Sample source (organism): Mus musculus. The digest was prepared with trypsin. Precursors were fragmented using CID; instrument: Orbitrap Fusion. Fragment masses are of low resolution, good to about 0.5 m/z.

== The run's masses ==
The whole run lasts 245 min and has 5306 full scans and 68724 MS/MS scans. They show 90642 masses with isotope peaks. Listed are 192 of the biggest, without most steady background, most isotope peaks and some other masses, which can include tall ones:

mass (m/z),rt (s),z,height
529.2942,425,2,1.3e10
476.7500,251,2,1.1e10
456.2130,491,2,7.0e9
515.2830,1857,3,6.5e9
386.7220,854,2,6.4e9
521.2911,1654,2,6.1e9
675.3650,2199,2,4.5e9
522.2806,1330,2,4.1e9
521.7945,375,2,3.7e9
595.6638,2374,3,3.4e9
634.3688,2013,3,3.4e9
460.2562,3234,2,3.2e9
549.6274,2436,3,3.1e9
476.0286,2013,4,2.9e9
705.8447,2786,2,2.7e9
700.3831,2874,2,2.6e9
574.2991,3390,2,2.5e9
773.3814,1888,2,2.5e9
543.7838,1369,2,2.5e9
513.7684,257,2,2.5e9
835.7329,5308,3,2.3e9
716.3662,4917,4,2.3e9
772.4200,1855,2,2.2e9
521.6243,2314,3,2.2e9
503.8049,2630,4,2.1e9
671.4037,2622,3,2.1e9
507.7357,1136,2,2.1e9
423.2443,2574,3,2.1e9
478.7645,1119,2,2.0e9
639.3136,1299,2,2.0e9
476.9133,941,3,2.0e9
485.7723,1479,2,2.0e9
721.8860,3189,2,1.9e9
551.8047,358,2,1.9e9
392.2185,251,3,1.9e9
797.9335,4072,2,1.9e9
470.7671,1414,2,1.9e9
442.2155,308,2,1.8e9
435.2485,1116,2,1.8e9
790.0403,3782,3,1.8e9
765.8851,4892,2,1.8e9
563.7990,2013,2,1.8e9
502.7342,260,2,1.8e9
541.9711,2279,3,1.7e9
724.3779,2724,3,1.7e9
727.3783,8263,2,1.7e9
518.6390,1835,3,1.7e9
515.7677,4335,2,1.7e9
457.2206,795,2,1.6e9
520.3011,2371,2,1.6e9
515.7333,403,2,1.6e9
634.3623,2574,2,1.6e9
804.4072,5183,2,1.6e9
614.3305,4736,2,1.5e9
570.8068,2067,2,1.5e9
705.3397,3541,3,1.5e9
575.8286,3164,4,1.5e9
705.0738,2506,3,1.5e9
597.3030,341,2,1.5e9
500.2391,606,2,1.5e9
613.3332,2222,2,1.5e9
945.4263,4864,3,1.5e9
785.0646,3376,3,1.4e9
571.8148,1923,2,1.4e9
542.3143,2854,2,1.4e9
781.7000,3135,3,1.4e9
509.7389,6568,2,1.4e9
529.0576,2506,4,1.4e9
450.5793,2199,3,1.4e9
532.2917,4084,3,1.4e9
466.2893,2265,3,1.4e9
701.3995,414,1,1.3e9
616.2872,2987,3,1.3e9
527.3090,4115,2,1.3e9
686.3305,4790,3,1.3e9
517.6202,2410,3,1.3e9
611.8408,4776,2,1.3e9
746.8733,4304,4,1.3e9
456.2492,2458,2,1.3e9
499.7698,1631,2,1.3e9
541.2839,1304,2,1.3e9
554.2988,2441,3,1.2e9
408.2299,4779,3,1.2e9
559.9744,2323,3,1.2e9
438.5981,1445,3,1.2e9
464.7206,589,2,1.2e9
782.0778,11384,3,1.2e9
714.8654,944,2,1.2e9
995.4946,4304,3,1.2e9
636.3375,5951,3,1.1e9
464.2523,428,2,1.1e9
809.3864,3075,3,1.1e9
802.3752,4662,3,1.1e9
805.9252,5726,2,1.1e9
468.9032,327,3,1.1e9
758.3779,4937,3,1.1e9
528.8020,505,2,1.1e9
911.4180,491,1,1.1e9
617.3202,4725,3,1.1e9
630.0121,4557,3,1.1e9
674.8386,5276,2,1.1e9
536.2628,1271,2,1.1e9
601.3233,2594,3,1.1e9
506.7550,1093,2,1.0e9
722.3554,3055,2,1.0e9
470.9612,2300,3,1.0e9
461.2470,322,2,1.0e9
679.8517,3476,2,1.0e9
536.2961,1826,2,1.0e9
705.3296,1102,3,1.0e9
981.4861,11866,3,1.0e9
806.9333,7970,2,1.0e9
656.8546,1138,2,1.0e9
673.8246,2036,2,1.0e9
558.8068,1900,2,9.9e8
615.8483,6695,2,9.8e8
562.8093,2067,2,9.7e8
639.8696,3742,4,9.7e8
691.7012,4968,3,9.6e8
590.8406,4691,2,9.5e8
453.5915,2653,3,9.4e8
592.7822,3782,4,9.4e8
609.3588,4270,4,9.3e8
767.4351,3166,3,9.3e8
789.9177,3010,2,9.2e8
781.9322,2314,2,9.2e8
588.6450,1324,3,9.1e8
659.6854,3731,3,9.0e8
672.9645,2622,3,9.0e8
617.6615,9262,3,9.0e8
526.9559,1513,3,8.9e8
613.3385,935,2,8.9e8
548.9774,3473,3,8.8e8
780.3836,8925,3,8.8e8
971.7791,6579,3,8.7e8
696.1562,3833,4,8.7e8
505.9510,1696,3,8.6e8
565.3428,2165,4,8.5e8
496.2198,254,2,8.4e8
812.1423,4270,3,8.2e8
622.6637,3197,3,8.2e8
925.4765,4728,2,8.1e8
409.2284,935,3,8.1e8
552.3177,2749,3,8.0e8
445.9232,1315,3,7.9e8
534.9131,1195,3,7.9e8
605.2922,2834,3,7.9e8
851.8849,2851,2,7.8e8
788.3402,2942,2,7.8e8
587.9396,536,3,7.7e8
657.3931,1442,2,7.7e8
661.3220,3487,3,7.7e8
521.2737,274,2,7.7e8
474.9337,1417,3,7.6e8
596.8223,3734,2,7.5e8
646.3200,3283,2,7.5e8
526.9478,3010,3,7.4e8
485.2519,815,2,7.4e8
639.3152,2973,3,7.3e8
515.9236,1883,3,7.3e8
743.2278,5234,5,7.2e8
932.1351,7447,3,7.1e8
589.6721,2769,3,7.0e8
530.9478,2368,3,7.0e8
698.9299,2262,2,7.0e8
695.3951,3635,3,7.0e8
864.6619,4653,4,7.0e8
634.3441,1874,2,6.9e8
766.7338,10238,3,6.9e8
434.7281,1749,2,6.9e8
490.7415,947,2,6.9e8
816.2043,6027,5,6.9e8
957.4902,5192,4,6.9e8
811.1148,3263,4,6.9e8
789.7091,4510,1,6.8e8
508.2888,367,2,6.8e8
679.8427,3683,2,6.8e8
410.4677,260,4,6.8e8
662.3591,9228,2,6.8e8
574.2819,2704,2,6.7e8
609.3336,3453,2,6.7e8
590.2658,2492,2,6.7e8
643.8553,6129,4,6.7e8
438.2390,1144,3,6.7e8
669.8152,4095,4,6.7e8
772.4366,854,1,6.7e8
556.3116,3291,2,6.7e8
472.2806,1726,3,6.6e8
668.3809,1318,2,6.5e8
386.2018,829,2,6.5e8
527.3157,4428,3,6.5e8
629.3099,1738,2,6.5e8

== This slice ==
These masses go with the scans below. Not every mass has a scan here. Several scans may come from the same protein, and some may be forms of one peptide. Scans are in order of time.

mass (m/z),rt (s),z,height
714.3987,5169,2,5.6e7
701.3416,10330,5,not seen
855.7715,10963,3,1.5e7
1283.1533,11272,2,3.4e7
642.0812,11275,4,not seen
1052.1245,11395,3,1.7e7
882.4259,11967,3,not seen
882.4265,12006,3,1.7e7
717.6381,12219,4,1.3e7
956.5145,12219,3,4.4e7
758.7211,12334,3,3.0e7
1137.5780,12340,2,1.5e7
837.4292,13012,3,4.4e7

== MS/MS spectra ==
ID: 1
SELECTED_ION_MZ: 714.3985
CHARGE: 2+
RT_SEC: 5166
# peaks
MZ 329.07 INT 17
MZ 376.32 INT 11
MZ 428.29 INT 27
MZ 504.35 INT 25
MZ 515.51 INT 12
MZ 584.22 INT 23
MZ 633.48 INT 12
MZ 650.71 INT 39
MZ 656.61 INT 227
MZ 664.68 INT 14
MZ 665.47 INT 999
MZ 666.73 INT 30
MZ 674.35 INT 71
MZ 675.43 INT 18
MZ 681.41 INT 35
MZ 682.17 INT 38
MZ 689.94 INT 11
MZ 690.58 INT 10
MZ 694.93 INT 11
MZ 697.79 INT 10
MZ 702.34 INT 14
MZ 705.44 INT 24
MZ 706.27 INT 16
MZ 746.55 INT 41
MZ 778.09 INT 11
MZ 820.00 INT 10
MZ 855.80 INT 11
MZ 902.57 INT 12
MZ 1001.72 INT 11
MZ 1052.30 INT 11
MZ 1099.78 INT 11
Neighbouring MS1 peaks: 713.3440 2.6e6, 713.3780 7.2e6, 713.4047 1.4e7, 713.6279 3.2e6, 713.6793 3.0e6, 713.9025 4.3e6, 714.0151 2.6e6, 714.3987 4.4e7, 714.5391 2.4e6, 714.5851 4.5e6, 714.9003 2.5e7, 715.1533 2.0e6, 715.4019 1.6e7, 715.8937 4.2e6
Fragment annotation:
  665.47 prec-H3PO4 2+
  746.55 y(4)
  682.17 b(4)
  428.29 b(2)
  504.35 y(2)
  705.44 prec-H2O 2+
  584.22 b(4)-H3PO4
  902.57 y(6)-H3PO4
Peptide matches:
1. (tmt)-VVSS(ph)IEQK(tmt) (good, 90%)
2. (tmt)-VVS(ph)SIEQK(tmt) (speculative, 10%)
From: 14-3-3 protein zeta/delta (Ywhaz, P63101)

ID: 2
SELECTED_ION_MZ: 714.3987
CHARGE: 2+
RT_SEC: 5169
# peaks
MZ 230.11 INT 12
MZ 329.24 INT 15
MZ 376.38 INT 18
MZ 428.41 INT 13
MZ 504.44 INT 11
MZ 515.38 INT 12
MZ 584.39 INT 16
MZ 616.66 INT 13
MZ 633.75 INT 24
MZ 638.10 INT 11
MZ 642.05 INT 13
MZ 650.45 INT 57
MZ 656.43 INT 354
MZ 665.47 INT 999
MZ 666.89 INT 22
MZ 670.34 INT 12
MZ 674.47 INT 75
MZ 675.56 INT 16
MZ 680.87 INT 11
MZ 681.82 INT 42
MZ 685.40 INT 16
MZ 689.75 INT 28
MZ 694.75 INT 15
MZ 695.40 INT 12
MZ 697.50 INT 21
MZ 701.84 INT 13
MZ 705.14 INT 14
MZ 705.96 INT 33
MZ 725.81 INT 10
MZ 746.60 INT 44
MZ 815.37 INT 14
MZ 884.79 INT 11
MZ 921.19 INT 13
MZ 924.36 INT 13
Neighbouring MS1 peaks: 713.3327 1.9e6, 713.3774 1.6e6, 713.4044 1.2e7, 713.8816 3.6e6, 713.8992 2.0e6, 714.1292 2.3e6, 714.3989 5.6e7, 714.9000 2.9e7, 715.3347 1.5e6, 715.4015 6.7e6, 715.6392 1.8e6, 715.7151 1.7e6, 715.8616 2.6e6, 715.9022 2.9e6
Fragment annotation:
  665.47 prec-H3PO4 2+
  746.60 y(4)
  697.50 b(5)-H3PO4
  584.39 b(4)-H3PO4
Peptide matches:
1. (tmt)-VVSS(ph)IEQK(tmt) (good, 95%)
From: 14-3-3 protein zeta/delta (Ywhaz, P63101)

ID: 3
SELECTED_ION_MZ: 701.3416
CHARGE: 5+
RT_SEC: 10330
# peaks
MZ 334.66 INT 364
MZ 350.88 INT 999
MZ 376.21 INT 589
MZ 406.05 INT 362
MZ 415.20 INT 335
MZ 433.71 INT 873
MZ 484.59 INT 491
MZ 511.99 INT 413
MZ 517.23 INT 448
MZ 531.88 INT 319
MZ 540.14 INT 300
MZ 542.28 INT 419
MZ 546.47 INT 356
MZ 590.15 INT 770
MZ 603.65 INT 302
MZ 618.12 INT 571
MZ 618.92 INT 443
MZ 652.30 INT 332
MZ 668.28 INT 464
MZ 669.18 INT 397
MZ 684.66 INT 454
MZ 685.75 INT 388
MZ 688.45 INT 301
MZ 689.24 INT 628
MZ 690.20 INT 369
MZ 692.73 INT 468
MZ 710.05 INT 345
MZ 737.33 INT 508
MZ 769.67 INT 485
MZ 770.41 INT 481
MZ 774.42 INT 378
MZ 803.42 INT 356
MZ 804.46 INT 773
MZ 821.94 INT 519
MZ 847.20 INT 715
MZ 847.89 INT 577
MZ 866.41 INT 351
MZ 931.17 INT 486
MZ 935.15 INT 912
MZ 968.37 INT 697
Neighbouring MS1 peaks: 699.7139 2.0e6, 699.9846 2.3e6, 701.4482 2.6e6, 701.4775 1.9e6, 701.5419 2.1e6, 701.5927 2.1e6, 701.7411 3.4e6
Fragment annotation:
  804.46 b(6)
  968.37 b(19) 2+
  689.24 b(5)
  668.28 y(6)
  542.28 b(4)
  690.20 b(5) iso1
  866.41 y(8)
Peptide matches:
1. (tmt)-SPGAFDMSGVGGSLAESVGS(ph)PPPAATPTPTPPTR (fair, 70%)
2. (tmt)-SPGAFDMSGVGGSLAES(ph)VGSPPPAATPTPTPPTR (speculative, 10%)
3. (tmt)-SPGAFDMSGVGGS(ph)LAESVGSPPPAATPTPTPPTR (speculative, 5%)
From: Epsin-1 (Epn1, Q80VP1)

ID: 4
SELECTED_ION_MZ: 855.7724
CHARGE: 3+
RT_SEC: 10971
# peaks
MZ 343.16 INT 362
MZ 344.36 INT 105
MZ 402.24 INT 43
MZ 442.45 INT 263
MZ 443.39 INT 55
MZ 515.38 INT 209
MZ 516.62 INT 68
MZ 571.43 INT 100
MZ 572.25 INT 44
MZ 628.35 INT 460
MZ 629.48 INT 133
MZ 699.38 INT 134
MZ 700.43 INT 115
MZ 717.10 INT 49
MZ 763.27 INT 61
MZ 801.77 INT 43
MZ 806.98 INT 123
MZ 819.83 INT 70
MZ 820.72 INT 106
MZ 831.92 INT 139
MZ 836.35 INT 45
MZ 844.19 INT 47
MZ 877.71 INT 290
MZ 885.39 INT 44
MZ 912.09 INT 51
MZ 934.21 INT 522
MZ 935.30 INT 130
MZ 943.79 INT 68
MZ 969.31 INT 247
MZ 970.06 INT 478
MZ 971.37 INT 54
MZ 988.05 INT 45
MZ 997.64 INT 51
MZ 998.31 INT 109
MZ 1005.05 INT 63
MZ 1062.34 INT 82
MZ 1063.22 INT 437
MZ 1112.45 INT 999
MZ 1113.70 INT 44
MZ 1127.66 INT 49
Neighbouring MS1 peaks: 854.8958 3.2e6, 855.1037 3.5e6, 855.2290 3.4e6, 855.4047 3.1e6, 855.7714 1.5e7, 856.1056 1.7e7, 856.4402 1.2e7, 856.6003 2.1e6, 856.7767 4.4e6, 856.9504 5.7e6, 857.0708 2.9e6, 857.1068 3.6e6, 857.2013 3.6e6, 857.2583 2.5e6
Fragment annotation:
  1112.45 b(20) 2+
  934.21 b(16) 2+
  628.35 y(6)
  343.16 y(3)
  877.71 b(15) 2+
  442.45 y(4)
  969.31 b(17) 2+ or y(19)-NH3 2+
  515.38 b(3)
  699.38 y(7)
  629.48 y(6) iso1
  998.31 b(18) 2+
  820.72 b(14) 2+
  571.43 y(5)
  443.39 y(4) iso1
  572.25 y(5) iso1
  402.24 b(2)
Peptide matches:
1. (tmt)-TALPTS(ph)GSSTGELELLAGEVPAR (speculative, 20%)
2. (tmt)-TALPTSGSS(ph)TGELELLAGEVPAR (speculative, 20%)
3. (tmt)-TALPTSGS(ph)STGELELLAGEVPAR (speculative, 20%)
4. (tmt)-TALPT(ph)SGSSTGELELLAGEVPAR (speculative, 15%)
From: Epsin-1 (Epn1, Q80VP1), if the peptide is right

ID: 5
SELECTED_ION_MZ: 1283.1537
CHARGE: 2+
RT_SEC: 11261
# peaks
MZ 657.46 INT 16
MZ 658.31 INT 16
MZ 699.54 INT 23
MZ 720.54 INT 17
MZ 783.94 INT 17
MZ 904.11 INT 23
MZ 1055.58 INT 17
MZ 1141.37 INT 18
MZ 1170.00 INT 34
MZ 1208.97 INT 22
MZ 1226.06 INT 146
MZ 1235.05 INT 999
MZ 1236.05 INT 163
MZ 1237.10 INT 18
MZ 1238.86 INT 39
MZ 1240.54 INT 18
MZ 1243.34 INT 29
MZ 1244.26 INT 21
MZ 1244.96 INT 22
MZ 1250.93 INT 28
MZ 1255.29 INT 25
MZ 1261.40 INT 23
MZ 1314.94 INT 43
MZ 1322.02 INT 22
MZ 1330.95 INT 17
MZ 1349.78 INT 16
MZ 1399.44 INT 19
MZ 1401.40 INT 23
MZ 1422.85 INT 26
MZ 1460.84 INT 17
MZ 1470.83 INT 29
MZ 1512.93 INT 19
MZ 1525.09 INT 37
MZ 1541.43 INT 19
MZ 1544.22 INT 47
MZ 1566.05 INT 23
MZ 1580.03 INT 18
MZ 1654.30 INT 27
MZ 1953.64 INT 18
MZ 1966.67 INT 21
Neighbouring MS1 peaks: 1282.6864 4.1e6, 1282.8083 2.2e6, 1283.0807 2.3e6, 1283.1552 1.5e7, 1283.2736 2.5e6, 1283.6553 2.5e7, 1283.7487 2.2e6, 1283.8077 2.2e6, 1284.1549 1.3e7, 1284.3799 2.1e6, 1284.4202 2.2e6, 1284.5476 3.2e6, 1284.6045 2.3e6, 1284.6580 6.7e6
Fragment annotation:
  699.54 y(7)
Peptide matches:
1. (tmt)-TALPTS(ph)GSSTGELELLAGEVPAR (speculative, 15%)
2. (tmt)-TALPTSGS(ph)STGELELLAGEVPAR (speculative, 15%)
3. (tmt)-RRQLQEERPELS(ph)ESELTR (speculative, 10%)
4. (tmt)-TALPT(ph)SGSSTGELELLAGEVPAR (speculative, 10%)
From: Epsin-1 (Epn1, Q80VP1), if the peptide is right

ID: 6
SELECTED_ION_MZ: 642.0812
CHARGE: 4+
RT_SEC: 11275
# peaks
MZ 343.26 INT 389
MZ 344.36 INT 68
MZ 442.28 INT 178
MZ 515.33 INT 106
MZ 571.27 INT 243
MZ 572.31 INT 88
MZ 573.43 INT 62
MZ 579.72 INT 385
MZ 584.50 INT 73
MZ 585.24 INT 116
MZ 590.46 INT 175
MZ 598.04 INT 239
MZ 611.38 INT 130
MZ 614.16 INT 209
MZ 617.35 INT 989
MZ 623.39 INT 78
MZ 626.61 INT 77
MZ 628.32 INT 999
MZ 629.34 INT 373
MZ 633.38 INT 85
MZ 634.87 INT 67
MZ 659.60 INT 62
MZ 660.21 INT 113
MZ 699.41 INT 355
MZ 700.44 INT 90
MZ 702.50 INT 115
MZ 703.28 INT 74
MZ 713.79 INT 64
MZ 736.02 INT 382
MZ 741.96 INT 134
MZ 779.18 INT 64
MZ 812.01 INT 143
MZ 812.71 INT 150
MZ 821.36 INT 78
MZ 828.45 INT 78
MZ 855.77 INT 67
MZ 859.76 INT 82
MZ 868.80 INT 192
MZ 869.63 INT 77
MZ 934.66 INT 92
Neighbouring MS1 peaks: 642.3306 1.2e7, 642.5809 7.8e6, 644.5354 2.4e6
Fragment annotation:
  628.32 y(6)
  617.35 prec-H3PO4 4+
  343.26 y(3)
  629.34 y(6) iso1
  699.41 y(7)
  571.27 y(5)
  442.28 y(4)
  812.01 b(14)-H2O 2+
  611.38 y(6)-NH3
  515.33 b(3)
  700.44 y(7) iso1
  572.31 y(5) iso1
  821.36 b(14) 2+
  828.45 b(15)-H3PO4 2+
Peptide matches:
1. (tmt)-TALPTS(ph)GSSTGELELLAGEVPAR (speculative, 25%)
2. (tmt)-TALPTSGS(ph)STGELELLAGEVPAR (speculative, 20%)
3. (tmt)-TALPTSGSS(ph)TGELELLAGEVPAR (speculative, 20%)
4. (tmt)-TALPTSGSST(ph)GELELLAGEVPAR (speculative, 10%)
From: Epsin-1 (Epn1, Q80VP1), if the peptide is right

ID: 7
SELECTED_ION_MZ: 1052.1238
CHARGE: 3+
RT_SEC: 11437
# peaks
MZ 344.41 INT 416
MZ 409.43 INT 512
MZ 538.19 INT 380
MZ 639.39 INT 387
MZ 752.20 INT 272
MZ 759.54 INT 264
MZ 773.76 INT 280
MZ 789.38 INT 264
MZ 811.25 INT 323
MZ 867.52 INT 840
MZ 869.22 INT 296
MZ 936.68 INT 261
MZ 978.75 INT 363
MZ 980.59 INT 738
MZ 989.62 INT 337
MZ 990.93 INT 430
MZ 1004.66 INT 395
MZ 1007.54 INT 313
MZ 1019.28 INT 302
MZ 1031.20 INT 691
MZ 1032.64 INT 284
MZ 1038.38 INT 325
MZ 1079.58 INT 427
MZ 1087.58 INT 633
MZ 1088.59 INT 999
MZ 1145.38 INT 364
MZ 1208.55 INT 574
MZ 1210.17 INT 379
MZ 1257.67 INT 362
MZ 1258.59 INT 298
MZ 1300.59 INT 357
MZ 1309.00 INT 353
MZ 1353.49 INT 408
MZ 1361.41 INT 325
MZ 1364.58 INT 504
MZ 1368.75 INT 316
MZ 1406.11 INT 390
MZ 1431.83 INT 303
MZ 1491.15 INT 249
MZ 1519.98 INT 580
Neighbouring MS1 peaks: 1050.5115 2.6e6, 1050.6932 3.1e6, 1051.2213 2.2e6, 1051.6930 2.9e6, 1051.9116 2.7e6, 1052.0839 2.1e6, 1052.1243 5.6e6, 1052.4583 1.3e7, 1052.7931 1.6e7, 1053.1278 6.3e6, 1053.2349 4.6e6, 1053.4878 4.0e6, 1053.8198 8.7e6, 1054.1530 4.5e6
Fragment annotation:
  867.52 y(7)
  980.59 y(8)
  1208.55 y(10)
  409.43 y(3)
  1079.58 y(9)
  344.41 b(1)
  1406.11 y(23) 2+
  639.39 y(5)
  538.19 y(4)
  1257.67 b(9)
  1309.00 y(21) 2+ or b(20) 2+
  989.62 b(15)-H3PO4 2+
  1038.38 b(15) 2+
  752.20 y(6)
Peptide matches:
1. (tmt)-NPPPQDYESDDES(ph)YEVLDLTEYAR (tentative, 40%)
2. (tmt)-NPPPQDYES(ph)DDESYEVLDLTEYAR (speculative, 35%)
3. (tmt)-NPPPQDY(ph)ESDDESYEVLDLTEYAR (speculative, 10%)
4. (tmt)-NPPPQDYESDDESY(ph)EVLDLTEYAR (speculative, 5%)
From: FUN14 domain-containing protein 1 (Fundc1, Q9DB70)

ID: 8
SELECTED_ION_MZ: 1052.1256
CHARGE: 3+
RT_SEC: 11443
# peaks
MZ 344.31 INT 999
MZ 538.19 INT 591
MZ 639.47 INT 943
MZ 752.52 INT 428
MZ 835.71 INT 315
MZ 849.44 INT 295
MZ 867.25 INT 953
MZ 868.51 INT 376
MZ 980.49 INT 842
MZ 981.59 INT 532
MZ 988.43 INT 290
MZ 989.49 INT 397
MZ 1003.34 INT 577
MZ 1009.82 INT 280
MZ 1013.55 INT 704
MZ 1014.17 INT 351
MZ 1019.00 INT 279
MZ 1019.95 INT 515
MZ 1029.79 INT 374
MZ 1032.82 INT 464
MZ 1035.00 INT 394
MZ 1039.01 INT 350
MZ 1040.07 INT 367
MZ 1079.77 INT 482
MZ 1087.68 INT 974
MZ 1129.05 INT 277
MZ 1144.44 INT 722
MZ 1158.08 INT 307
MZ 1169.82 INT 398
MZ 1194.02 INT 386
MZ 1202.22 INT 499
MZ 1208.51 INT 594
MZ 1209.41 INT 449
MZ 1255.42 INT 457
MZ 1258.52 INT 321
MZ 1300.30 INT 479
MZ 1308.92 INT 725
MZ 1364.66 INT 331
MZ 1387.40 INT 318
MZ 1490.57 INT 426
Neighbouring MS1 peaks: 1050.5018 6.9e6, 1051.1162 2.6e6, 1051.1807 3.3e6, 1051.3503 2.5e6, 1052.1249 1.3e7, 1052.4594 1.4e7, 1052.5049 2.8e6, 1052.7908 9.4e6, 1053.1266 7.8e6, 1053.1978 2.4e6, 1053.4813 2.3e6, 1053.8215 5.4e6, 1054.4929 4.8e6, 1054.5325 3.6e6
Fragment annotation:
  344.31 b(1)
  867.25 y(7)
  639.47 y(5)
  980.49 y(8)
  1308.92 y(21) 2+ or b(20) 2+
  1144.44 b(17) 2+
  1208.51 y(10)
  538.19 y(4)
  981.59 y(8) iso1
  1019.95 prec-H3PO4 3+
  1202.22 b(18) 2+
  1079.77 y(9)
  1209.41 y(10) iso1
  752.52 y(6)
  1490.57 b(23) 2+
  989.49 b(15)-H3PO4 2+
  1364.66 b(21)-H2O 2+
  1258.52 b(19) 2+
  849.44 y(7)-H2O
Peptide matches:
1. (tmt)-NPPPQDYESDDES(ph)YEVLDLTEYAR (speculative, 35%)
2. (tmt)-NPPPQDYES(ph)DDESYEVLDLTEYAR (speculative, 35%)
3. (tmt)-NPPPQDY(ph)ESDDESYEVLDLTEYAR (speculative, 10%)
4. (tmt)-NPPPQDYESDDESY(ph)EVLDLTEYAR (speculative, 10%)
From: FUN14 domain-containing protein 1 (Fundc1, Q9DB70)

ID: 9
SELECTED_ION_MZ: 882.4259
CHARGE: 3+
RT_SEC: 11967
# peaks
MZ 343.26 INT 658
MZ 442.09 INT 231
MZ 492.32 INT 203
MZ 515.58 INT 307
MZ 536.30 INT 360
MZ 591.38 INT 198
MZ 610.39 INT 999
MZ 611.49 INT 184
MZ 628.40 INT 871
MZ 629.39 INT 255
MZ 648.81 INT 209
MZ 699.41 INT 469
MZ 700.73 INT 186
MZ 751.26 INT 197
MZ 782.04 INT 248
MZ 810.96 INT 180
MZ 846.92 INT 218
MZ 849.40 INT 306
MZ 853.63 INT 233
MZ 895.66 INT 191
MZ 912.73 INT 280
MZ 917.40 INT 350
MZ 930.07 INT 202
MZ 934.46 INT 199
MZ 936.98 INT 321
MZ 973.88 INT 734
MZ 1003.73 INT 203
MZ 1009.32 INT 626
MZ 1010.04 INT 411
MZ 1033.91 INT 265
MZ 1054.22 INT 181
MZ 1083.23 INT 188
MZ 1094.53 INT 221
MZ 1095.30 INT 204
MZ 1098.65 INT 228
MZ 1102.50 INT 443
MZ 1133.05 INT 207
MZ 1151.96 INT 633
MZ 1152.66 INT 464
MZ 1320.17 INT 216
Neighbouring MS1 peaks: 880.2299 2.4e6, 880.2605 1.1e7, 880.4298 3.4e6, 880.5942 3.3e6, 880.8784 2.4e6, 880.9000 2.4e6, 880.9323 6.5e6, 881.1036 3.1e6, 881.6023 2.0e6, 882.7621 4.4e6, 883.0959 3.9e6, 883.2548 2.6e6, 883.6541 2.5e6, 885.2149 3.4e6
Fragment annotation:
  628.40 y(6)
  973.88 b(16) 2+
  343.26 y(3)
  1151.96 b(20) 2+ or b(21)-H3PO4 2+
  1009.32 b(17) 2+
  699.41 y(7)
  1102.50 b(19) 2+
  917.40 b(15) 2+
  515.58 b(3)
  629.39 y(6) iso1
  442.09 y(4)
  648.81 y(12) 2+
Peptide matches:
1. (tmt)-TALPTS(ph)GSS(ph)TGELELLAGEVPAR (speculative, 10%)
2. (tmt)-TALPTS(ph)GS(ph)STGELELLAGEVPAR (speculative, 10%)
3. (tmt)-TALPTSGS(ph)S(ph)TGELELLAGEVPAR (speculative, 10%)
4. (tmt)-TALPT(ph)SGSS(ph)TGELELLAGEVPAR (speculative, 10%)
From: Epsin-1 (Epn1, Q80VP1), if the peptide is right

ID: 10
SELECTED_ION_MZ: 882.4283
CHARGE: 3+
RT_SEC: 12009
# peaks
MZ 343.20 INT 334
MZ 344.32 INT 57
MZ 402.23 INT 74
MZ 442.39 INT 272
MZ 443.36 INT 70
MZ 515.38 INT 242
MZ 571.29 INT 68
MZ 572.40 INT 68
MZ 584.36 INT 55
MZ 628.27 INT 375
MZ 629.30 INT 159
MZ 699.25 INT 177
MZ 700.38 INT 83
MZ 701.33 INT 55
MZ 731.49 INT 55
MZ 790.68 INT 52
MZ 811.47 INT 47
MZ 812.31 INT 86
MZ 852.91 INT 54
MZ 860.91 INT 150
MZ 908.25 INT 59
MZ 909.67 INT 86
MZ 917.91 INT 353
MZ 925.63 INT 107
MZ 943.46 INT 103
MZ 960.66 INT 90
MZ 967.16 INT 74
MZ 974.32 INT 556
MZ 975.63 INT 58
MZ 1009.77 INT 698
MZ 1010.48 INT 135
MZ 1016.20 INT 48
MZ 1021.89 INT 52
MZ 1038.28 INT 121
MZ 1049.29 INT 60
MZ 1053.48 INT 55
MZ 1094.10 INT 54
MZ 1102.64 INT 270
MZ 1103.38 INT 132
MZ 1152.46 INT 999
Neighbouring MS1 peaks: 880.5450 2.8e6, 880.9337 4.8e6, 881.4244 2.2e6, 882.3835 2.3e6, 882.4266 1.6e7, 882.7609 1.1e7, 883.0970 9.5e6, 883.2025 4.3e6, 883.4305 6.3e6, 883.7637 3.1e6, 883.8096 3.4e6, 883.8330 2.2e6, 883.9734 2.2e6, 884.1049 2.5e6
Fragment annotation:
  1152.46 b(20) 2+
  1009.77 b(17) 2+
  974.32 b(16) 2+
  628.27 y(6)
  917.91 b(15) 2+ or y(18)-H3PO4 2+
  343.20 y(3)
  442.39 y(4)
  1102.64 b(19) 2+
  515.38 b(3)
  699.25 y(7)
  629.30 y(6) iso1
  860.91 b(14) 2+
  1103.38 b(20)-H3PO4 2+
  1038.28 b(18) 2+
  925.63 y(9)
  960.66 b(17)-H3PO4 2+
  812.31 y(8)
  700.38 y(7) iso1
  967.16 y(18) 2+
  402.23 b(2)
  443.36 y(4) iso1
  571.29 y(5)
  1053.48 b(19)-H3PO4 2+
Peptide matches:
1. (tmt)-TALPTS(ph)GS(ph)STGELELLAGEVPAR (speculative, 15%)
2. (tmt)-TALPTS(ph)GSS(ph)TGELELLAGEVPAR (speculative, 15%)
3. (tmt)-TALPT(ph)SGS(ph)STGELELLAGEVPAR (speculative, 10%)
4. (tmt)-TALPTS(ph)GSST(ph)GELELLAGEVPAR (speculative, 10%)
From: Epsin-1 (Epn1, Q80VP1), if the peptide is right

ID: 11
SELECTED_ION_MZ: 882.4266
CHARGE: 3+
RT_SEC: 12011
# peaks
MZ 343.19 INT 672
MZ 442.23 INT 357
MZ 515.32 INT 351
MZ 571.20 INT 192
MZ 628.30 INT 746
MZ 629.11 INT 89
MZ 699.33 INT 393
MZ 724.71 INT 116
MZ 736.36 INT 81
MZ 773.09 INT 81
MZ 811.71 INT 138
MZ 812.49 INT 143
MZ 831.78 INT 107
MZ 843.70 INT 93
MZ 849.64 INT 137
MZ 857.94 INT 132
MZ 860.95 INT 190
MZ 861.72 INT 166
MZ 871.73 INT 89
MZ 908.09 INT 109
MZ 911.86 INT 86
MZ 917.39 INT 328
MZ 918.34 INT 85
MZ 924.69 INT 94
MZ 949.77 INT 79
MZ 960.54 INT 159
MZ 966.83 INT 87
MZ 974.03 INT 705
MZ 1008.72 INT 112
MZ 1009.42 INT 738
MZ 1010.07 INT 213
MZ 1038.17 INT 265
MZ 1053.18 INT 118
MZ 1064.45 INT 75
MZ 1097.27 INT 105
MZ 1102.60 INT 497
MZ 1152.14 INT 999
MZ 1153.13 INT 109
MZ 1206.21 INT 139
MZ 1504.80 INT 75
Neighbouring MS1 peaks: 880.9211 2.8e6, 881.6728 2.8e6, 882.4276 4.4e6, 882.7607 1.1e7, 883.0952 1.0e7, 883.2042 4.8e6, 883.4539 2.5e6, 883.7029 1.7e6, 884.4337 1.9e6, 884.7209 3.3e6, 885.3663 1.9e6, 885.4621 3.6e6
Fragment annotation:
  1152.14 b(20) 2+
  628.30 y(6)
  1009.42 b(17) 2+
  974.03 b(16) 2+
  343.19 y(3)
  1102.60 b(19) 2+
  699.33 y(7)
  442.23 y(4)
  515.32 b(3)
  917.39 b(15) 2+
  1038.17 b(18) 2+
  571.20 y(5)
  860.95 b(14) 2+
  960.54 b(17)-H3PO4 2+
  812.49 y(8)
  811.71 b(14)-H3PO4 2+
  629.11 y(6) iso1
  966.83 y(18) 2+
Peptide matches:
1. (tmt)-TALPTSGSS(ph)T(ph)GELELLAGEVPAR (speculative, 25%)
2. (tmt)-TALPTS(ph)GS(ph)STGELELLAGEVPAR (speculative, 25%)
3. (tmt)-TALPT(ph)SGS(ph)STGELELLAGEVPAR (speculative, 10%)
4. (tmt)-TALPTSGS(ph)S(ph)TGELELLAGEVPAR (speculative, 10%)
From: Epsin-1 (Epn1, Q80VP1), if the peptide is right

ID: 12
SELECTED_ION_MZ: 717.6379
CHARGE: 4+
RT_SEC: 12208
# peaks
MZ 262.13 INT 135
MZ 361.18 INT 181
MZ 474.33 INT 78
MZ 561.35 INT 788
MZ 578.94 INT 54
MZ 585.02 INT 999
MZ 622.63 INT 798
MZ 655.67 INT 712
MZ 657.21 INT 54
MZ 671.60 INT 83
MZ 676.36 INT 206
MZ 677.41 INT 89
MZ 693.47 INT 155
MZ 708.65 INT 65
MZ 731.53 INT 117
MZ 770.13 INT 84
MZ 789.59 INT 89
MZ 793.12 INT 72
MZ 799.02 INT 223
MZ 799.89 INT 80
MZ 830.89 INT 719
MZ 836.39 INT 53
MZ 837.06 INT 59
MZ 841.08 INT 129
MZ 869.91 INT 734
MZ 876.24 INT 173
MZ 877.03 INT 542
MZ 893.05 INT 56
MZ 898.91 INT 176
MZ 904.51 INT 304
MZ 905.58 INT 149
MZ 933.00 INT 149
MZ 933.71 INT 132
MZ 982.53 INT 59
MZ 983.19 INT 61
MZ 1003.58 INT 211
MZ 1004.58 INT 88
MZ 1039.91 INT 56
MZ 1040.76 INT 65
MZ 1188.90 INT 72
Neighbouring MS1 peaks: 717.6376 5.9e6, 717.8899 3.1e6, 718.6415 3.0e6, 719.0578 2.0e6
Fragment annotation:
  622.63 b(7)-H3PO4 2+
  561.35 y(5)
  904.51 y(8)
  1003.58 y(9)
  676.36 y(6)
  361.18 y(3)
  876.24 b(12) 2+
  693.47 prec-H3PO4 4+
  905.58 y(8) iso1
  933.00 b(13) 2+
  262.13 y(2)
  933.71 b(14)-H3PO4 2+
  841.08 b(11) 2+
  789.59 y(7)
  677.41 y(6) iso1
  1004.58 y(9) iso1
  671.60 b(7) 2+
  474.33 y(4)
  982.53 b(14) 2+
  1039.91 b(15) 2+
Peptide matches:
1. (tmt)-K(tmt)TPES(ph)FLGPNAALVDLDSLVSR (tentative, 50%)
2. (tmt)-K(tmt)T(ph)PESFLGPNAALVDLDSLVSR (tentative, 45%)
From: Epsin-1 (Epn1, Q80VP1)

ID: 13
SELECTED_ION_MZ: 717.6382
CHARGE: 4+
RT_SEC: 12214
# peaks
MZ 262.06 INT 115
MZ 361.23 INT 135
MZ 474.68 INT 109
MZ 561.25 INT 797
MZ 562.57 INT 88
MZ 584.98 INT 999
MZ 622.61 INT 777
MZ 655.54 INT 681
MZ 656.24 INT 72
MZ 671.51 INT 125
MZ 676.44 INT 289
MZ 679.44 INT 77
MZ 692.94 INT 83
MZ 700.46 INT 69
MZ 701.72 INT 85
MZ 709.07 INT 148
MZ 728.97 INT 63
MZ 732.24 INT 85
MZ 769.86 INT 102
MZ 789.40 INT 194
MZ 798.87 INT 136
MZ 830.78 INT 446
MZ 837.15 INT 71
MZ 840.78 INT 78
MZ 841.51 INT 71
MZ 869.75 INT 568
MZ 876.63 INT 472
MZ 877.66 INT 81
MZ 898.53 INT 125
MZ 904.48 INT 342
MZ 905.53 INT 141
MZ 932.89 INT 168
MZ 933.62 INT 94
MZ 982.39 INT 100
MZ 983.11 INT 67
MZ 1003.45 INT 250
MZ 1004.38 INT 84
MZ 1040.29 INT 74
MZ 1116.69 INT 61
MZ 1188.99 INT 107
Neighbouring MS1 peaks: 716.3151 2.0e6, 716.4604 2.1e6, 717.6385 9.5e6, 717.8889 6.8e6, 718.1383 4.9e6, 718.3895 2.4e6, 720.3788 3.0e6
Fragment annotation:
  561.25 y(5)
  622.61 b(7)-H3PO4 2+
  876.63 b(12) 2+
  904.48 y(8)
  676.44 y(6)
  1003.45 y(9)
  789.40 y(7)
  932.89 b(13) 2+
  905.53 y(8) iso1
  361.23 y(3)
  671.51 b(7) 2+ or b(2)-NH3
  262.06 y(2)
  1188.99 b(18)-H2O 2+ or b(18)-NH3 2+
  982.39 b(14) 2+
  1004.38 y(9) iso1
  840.78 b(11) 2+
  1040.29 b(15) 2+
  1116.69 y(10)
Peptide matches:
1. (tmt)-K(tmt)TPES(ph)FLGPNAALVDLDSLVSR (tentative, 50%)
2. (tmt)-K(tmt)T(ph)PESFLGPNAALVDLDSLVSR (tentative, 45%)
From: Epsin-1 (Epn1, Q80VP1)

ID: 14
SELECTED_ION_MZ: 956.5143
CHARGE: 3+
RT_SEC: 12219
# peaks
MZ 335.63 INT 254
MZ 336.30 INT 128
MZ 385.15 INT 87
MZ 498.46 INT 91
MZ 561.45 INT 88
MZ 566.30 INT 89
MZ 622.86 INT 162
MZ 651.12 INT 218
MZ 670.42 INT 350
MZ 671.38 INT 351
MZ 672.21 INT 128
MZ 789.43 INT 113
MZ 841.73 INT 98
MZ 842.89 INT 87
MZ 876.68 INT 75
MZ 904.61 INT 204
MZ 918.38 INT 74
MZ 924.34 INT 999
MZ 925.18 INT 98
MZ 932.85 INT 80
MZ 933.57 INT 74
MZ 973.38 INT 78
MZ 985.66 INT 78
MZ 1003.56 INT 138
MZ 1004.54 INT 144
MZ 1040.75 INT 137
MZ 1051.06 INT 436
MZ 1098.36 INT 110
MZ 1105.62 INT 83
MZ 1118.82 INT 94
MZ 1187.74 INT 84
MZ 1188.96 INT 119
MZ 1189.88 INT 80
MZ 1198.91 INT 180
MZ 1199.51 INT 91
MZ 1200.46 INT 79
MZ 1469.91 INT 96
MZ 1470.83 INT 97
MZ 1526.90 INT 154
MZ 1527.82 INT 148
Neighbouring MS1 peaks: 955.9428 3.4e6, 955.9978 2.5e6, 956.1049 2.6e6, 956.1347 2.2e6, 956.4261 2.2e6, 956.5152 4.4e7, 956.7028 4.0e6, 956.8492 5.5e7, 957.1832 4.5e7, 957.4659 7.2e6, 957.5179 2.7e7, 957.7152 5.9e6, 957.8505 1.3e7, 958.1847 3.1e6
Fragment annotation:
  924.34 prec-H3PO4 3+
  671.38 b(7) 2+
  670.42 b(2)-H3PO4
  651.12 b(8)-H3PO4 2+
  904.61 y(8)
  1526.90 y(15)
  1527.82 y(15) iso1
  1003.56 y(9)
  1188.96 b(18)-H2O 2+
  789.43 y(7)
  1470.83 y(14) iso1
  1469.91 y(14)
  566.30 b(6)-H3PO4 2+
  561.45 y(5)
  385.15 b(2) 2+
  1187.74 y(11)
  985.66 y(9)-H2O
  876.68 b(12) 2+
  933.57 b(14)-H3PO4 2+
Peptide matches:
1. (tmt)-K(tmt)T(ph)PESFLGPNAALVDLDSLVSR (fair, 80%)
2. (tmt)-K(tmt)TPES(ph)FLGPNAALVDLDSLVSR (speculative, 10%)
From: Epsin-1 (Epn1, Q80VP1)

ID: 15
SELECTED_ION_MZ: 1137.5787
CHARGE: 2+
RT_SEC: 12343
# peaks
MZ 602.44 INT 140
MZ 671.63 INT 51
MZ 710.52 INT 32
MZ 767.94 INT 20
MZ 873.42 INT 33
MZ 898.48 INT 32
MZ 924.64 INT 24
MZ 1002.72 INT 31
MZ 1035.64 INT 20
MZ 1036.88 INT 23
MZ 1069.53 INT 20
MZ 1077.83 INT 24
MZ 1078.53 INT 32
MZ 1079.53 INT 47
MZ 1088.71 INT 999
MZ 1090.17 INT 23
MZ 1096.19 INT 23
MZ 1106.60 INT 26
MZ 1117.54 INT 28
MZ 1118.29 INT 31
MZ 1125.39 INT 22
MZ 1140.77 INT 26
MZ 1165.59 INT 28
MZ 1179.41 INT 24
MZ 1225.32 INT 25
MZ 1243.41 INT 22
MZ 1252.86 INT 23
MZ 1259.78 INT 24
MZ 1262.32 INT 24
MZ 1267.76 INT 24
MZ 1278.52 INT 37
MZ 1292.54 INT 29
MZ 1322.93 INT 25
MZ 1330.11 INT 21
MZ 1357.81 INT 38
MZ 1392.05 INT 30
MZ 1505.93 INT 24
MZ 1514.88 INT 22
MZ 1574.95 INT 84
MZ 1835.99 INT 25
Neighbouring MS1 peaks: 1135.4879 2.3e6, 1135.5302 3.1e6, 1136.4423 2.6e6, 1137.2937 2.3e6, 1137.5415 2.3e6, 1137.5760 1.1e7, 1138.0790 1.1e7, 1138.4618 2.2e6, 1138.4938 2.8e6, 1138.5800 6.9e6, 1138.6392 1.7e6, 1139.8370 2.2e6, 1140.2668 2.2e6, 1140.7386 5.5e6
Fragment annotation:
  1088.71 prec-H3PO4 2+
  602.44 y(3)
  1574.95 b(11)-H3PO4
  671.63 y(4)-H3PO4
  1278.52 b(8)
  873.42 b(5)
  710.52 b(4)
  898.48 y(6)-H3PO4
  1165.59 b(7)
  1140.77 y(8)-H3PO4
  1505.93 b(10)
Peptide matches:
1. (tmt)-FSVFYYEILNS(ph)PEK(tmt) (firm, 99%)
From: 14-3-3 protein zeta/delta (Ywhaz, P63101) (or a close relative)

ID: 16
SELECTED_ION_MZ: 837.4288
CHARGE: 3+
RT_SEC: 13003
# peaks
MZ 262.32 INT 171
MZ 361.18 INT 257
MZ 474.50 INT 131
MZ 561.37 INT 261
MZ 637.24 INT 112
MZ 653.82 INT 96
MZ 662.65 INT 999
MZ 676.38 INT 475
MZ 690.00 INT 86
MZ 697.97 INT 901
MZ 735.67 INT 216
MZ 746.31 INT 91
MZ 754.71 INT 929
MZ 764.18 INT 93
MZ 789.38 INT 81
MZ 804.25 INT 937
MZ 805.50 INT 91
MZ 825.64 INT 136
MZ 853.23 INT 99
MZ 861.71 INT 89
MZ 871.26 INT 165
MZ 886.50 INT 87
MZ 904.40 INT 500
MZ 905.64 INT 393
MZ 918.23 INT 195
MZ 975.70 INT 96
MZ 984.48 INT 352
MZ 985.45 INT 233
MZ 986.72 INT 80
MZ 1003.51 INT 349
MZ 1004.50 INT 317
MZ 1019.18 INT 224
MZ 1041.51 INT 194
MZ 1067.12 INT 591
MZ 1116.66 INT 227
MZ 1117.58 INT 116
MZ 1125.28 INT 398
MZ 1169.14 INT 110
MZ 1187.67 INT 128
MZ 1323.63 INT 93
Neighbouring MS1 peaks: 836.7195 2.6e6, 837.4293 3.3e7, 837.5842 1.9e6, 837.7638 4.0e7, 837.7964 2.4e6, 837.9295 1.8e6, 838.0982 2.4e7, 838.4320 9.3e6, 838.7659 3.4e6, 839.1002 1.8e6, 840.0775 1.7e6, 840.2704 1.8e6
Fragment annotation:
  662.65 b(10) 2+
  804.25 b(13) 2+
  754.71 b(12) 2+
  697.97 b(11) 2+
  904.40 y(8)
  676.38 y(6)
  1125.28 b(19) 2+
  984.48 b(6)
  1003.51 y(9)
  561.37 y(5)
  361.18 y(3)
  985.45 b(6) iso1
  1116.66 y(10)
  1019.18 b(17) 2+
  735.67 y(14) 2+
  918.23 b(15) 2+
  1041.51 b(7)
  262.32 y(2)
  871.26 b(5)
  474.50 y(4)
  1187.67 y(11)
  1117.58 y(10) iso1
  637.24 b(3)
  975.70 b(16) 2+
  1323.63 b(10)
  764.18 y(15) 2+
  861.71 b(14) 2+
  886.50 b(6)-H3PO4 or y(8)-H2O
  789.38 y(7)
Peptide matches:
1. (tmt)-T(ph)PESFLGPNAALVDLDSLVSR (good, 95%)
2. (tmt)-TPES(ph)FLGPNAALVDLDSLVSR (speculative, 5%)
From: Epsin-1 (Epn1, Q80VP1)

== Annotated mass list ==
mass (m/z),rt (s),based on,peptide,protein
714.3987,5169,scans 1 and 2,(tmt)-VVSS(ph)IEQK(tmt),Ywhaz
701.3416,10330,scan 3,(tmt)-SPGAFDMSGVGGSLAESVGS(ph)PPPAATPTPTPPTR (site uncertain),Epn1
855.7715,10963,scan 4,(tmt)-TALPTS(ph)GSSTGELELLAGEVPAR (only a guess),"Epn1, if the peptide is right"
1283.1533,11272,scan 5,(tmt)-TALPTS(ph)GSSTGELELLAGEVPAR (only a guess),"Epn1, if the peptide is right"
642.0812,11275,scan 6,(tmt)-TALPTS(ph)GSSTGELELLAGEVPAR (only a guess),"Epn1, if the peptide is right"
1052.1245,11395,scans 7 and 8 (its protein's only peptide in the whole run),(tmt)-NPPPQDYESDDES(ph)YEVLDLTEYAR (site uncertain),Fundc1 (rests on one peptide)
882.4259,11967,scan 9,(tmt)-TALPTS(ph)GSS(ph)TGELELLAGEVPAR (only a guess),"Epn1, if the peptide is right"
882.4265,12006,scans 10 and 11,(tmt)-TALPTSGSS(ph)T(ph)GELELLAGEVPAR (only a guess),"Epn1, if the peptide is right"
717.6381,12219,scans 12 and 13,(tmt)-K(tmt)TPES(ph)FLGPNAALVDLDSLVSR (site uncertain),Epn1
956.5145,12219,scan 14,(tmt)-K(tmt)T(ph)PESFLGPNAALVDLDSLVSR (site uncertain),Epn1
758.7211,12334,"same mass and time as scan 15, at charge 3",(tmt)-FSVFYYEILNS(ph)PEK(tmt),Ywhaz (or a close relative)
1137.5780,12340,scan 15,(tmt)-FSVFYYEILNS(ph)PEK(tmt),Ywhaz (or a close relative)
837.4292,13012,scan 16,(tmt)-T(ph)PESFLGPNAALVDLDSLVSR (site uncertain),Epn1

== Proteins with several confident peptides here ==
- Scans 1, 2 and 15: 2 peptides of 14-3-3 protein zeta/delta (Ywhaz, P63101). These scans cover residues 61-68 and 174-187 of its 245 residues. 1 of the peptides could also come from a close relative.
- Scans 3, 12, 13, 14 and 16: 3 peptides of Epsin-1 (Epn1, Q80VP1). These scans cover residues 434-489 of its 575 residues. Scans 4, 5, 6, 9, 10 and 11 may belong here too.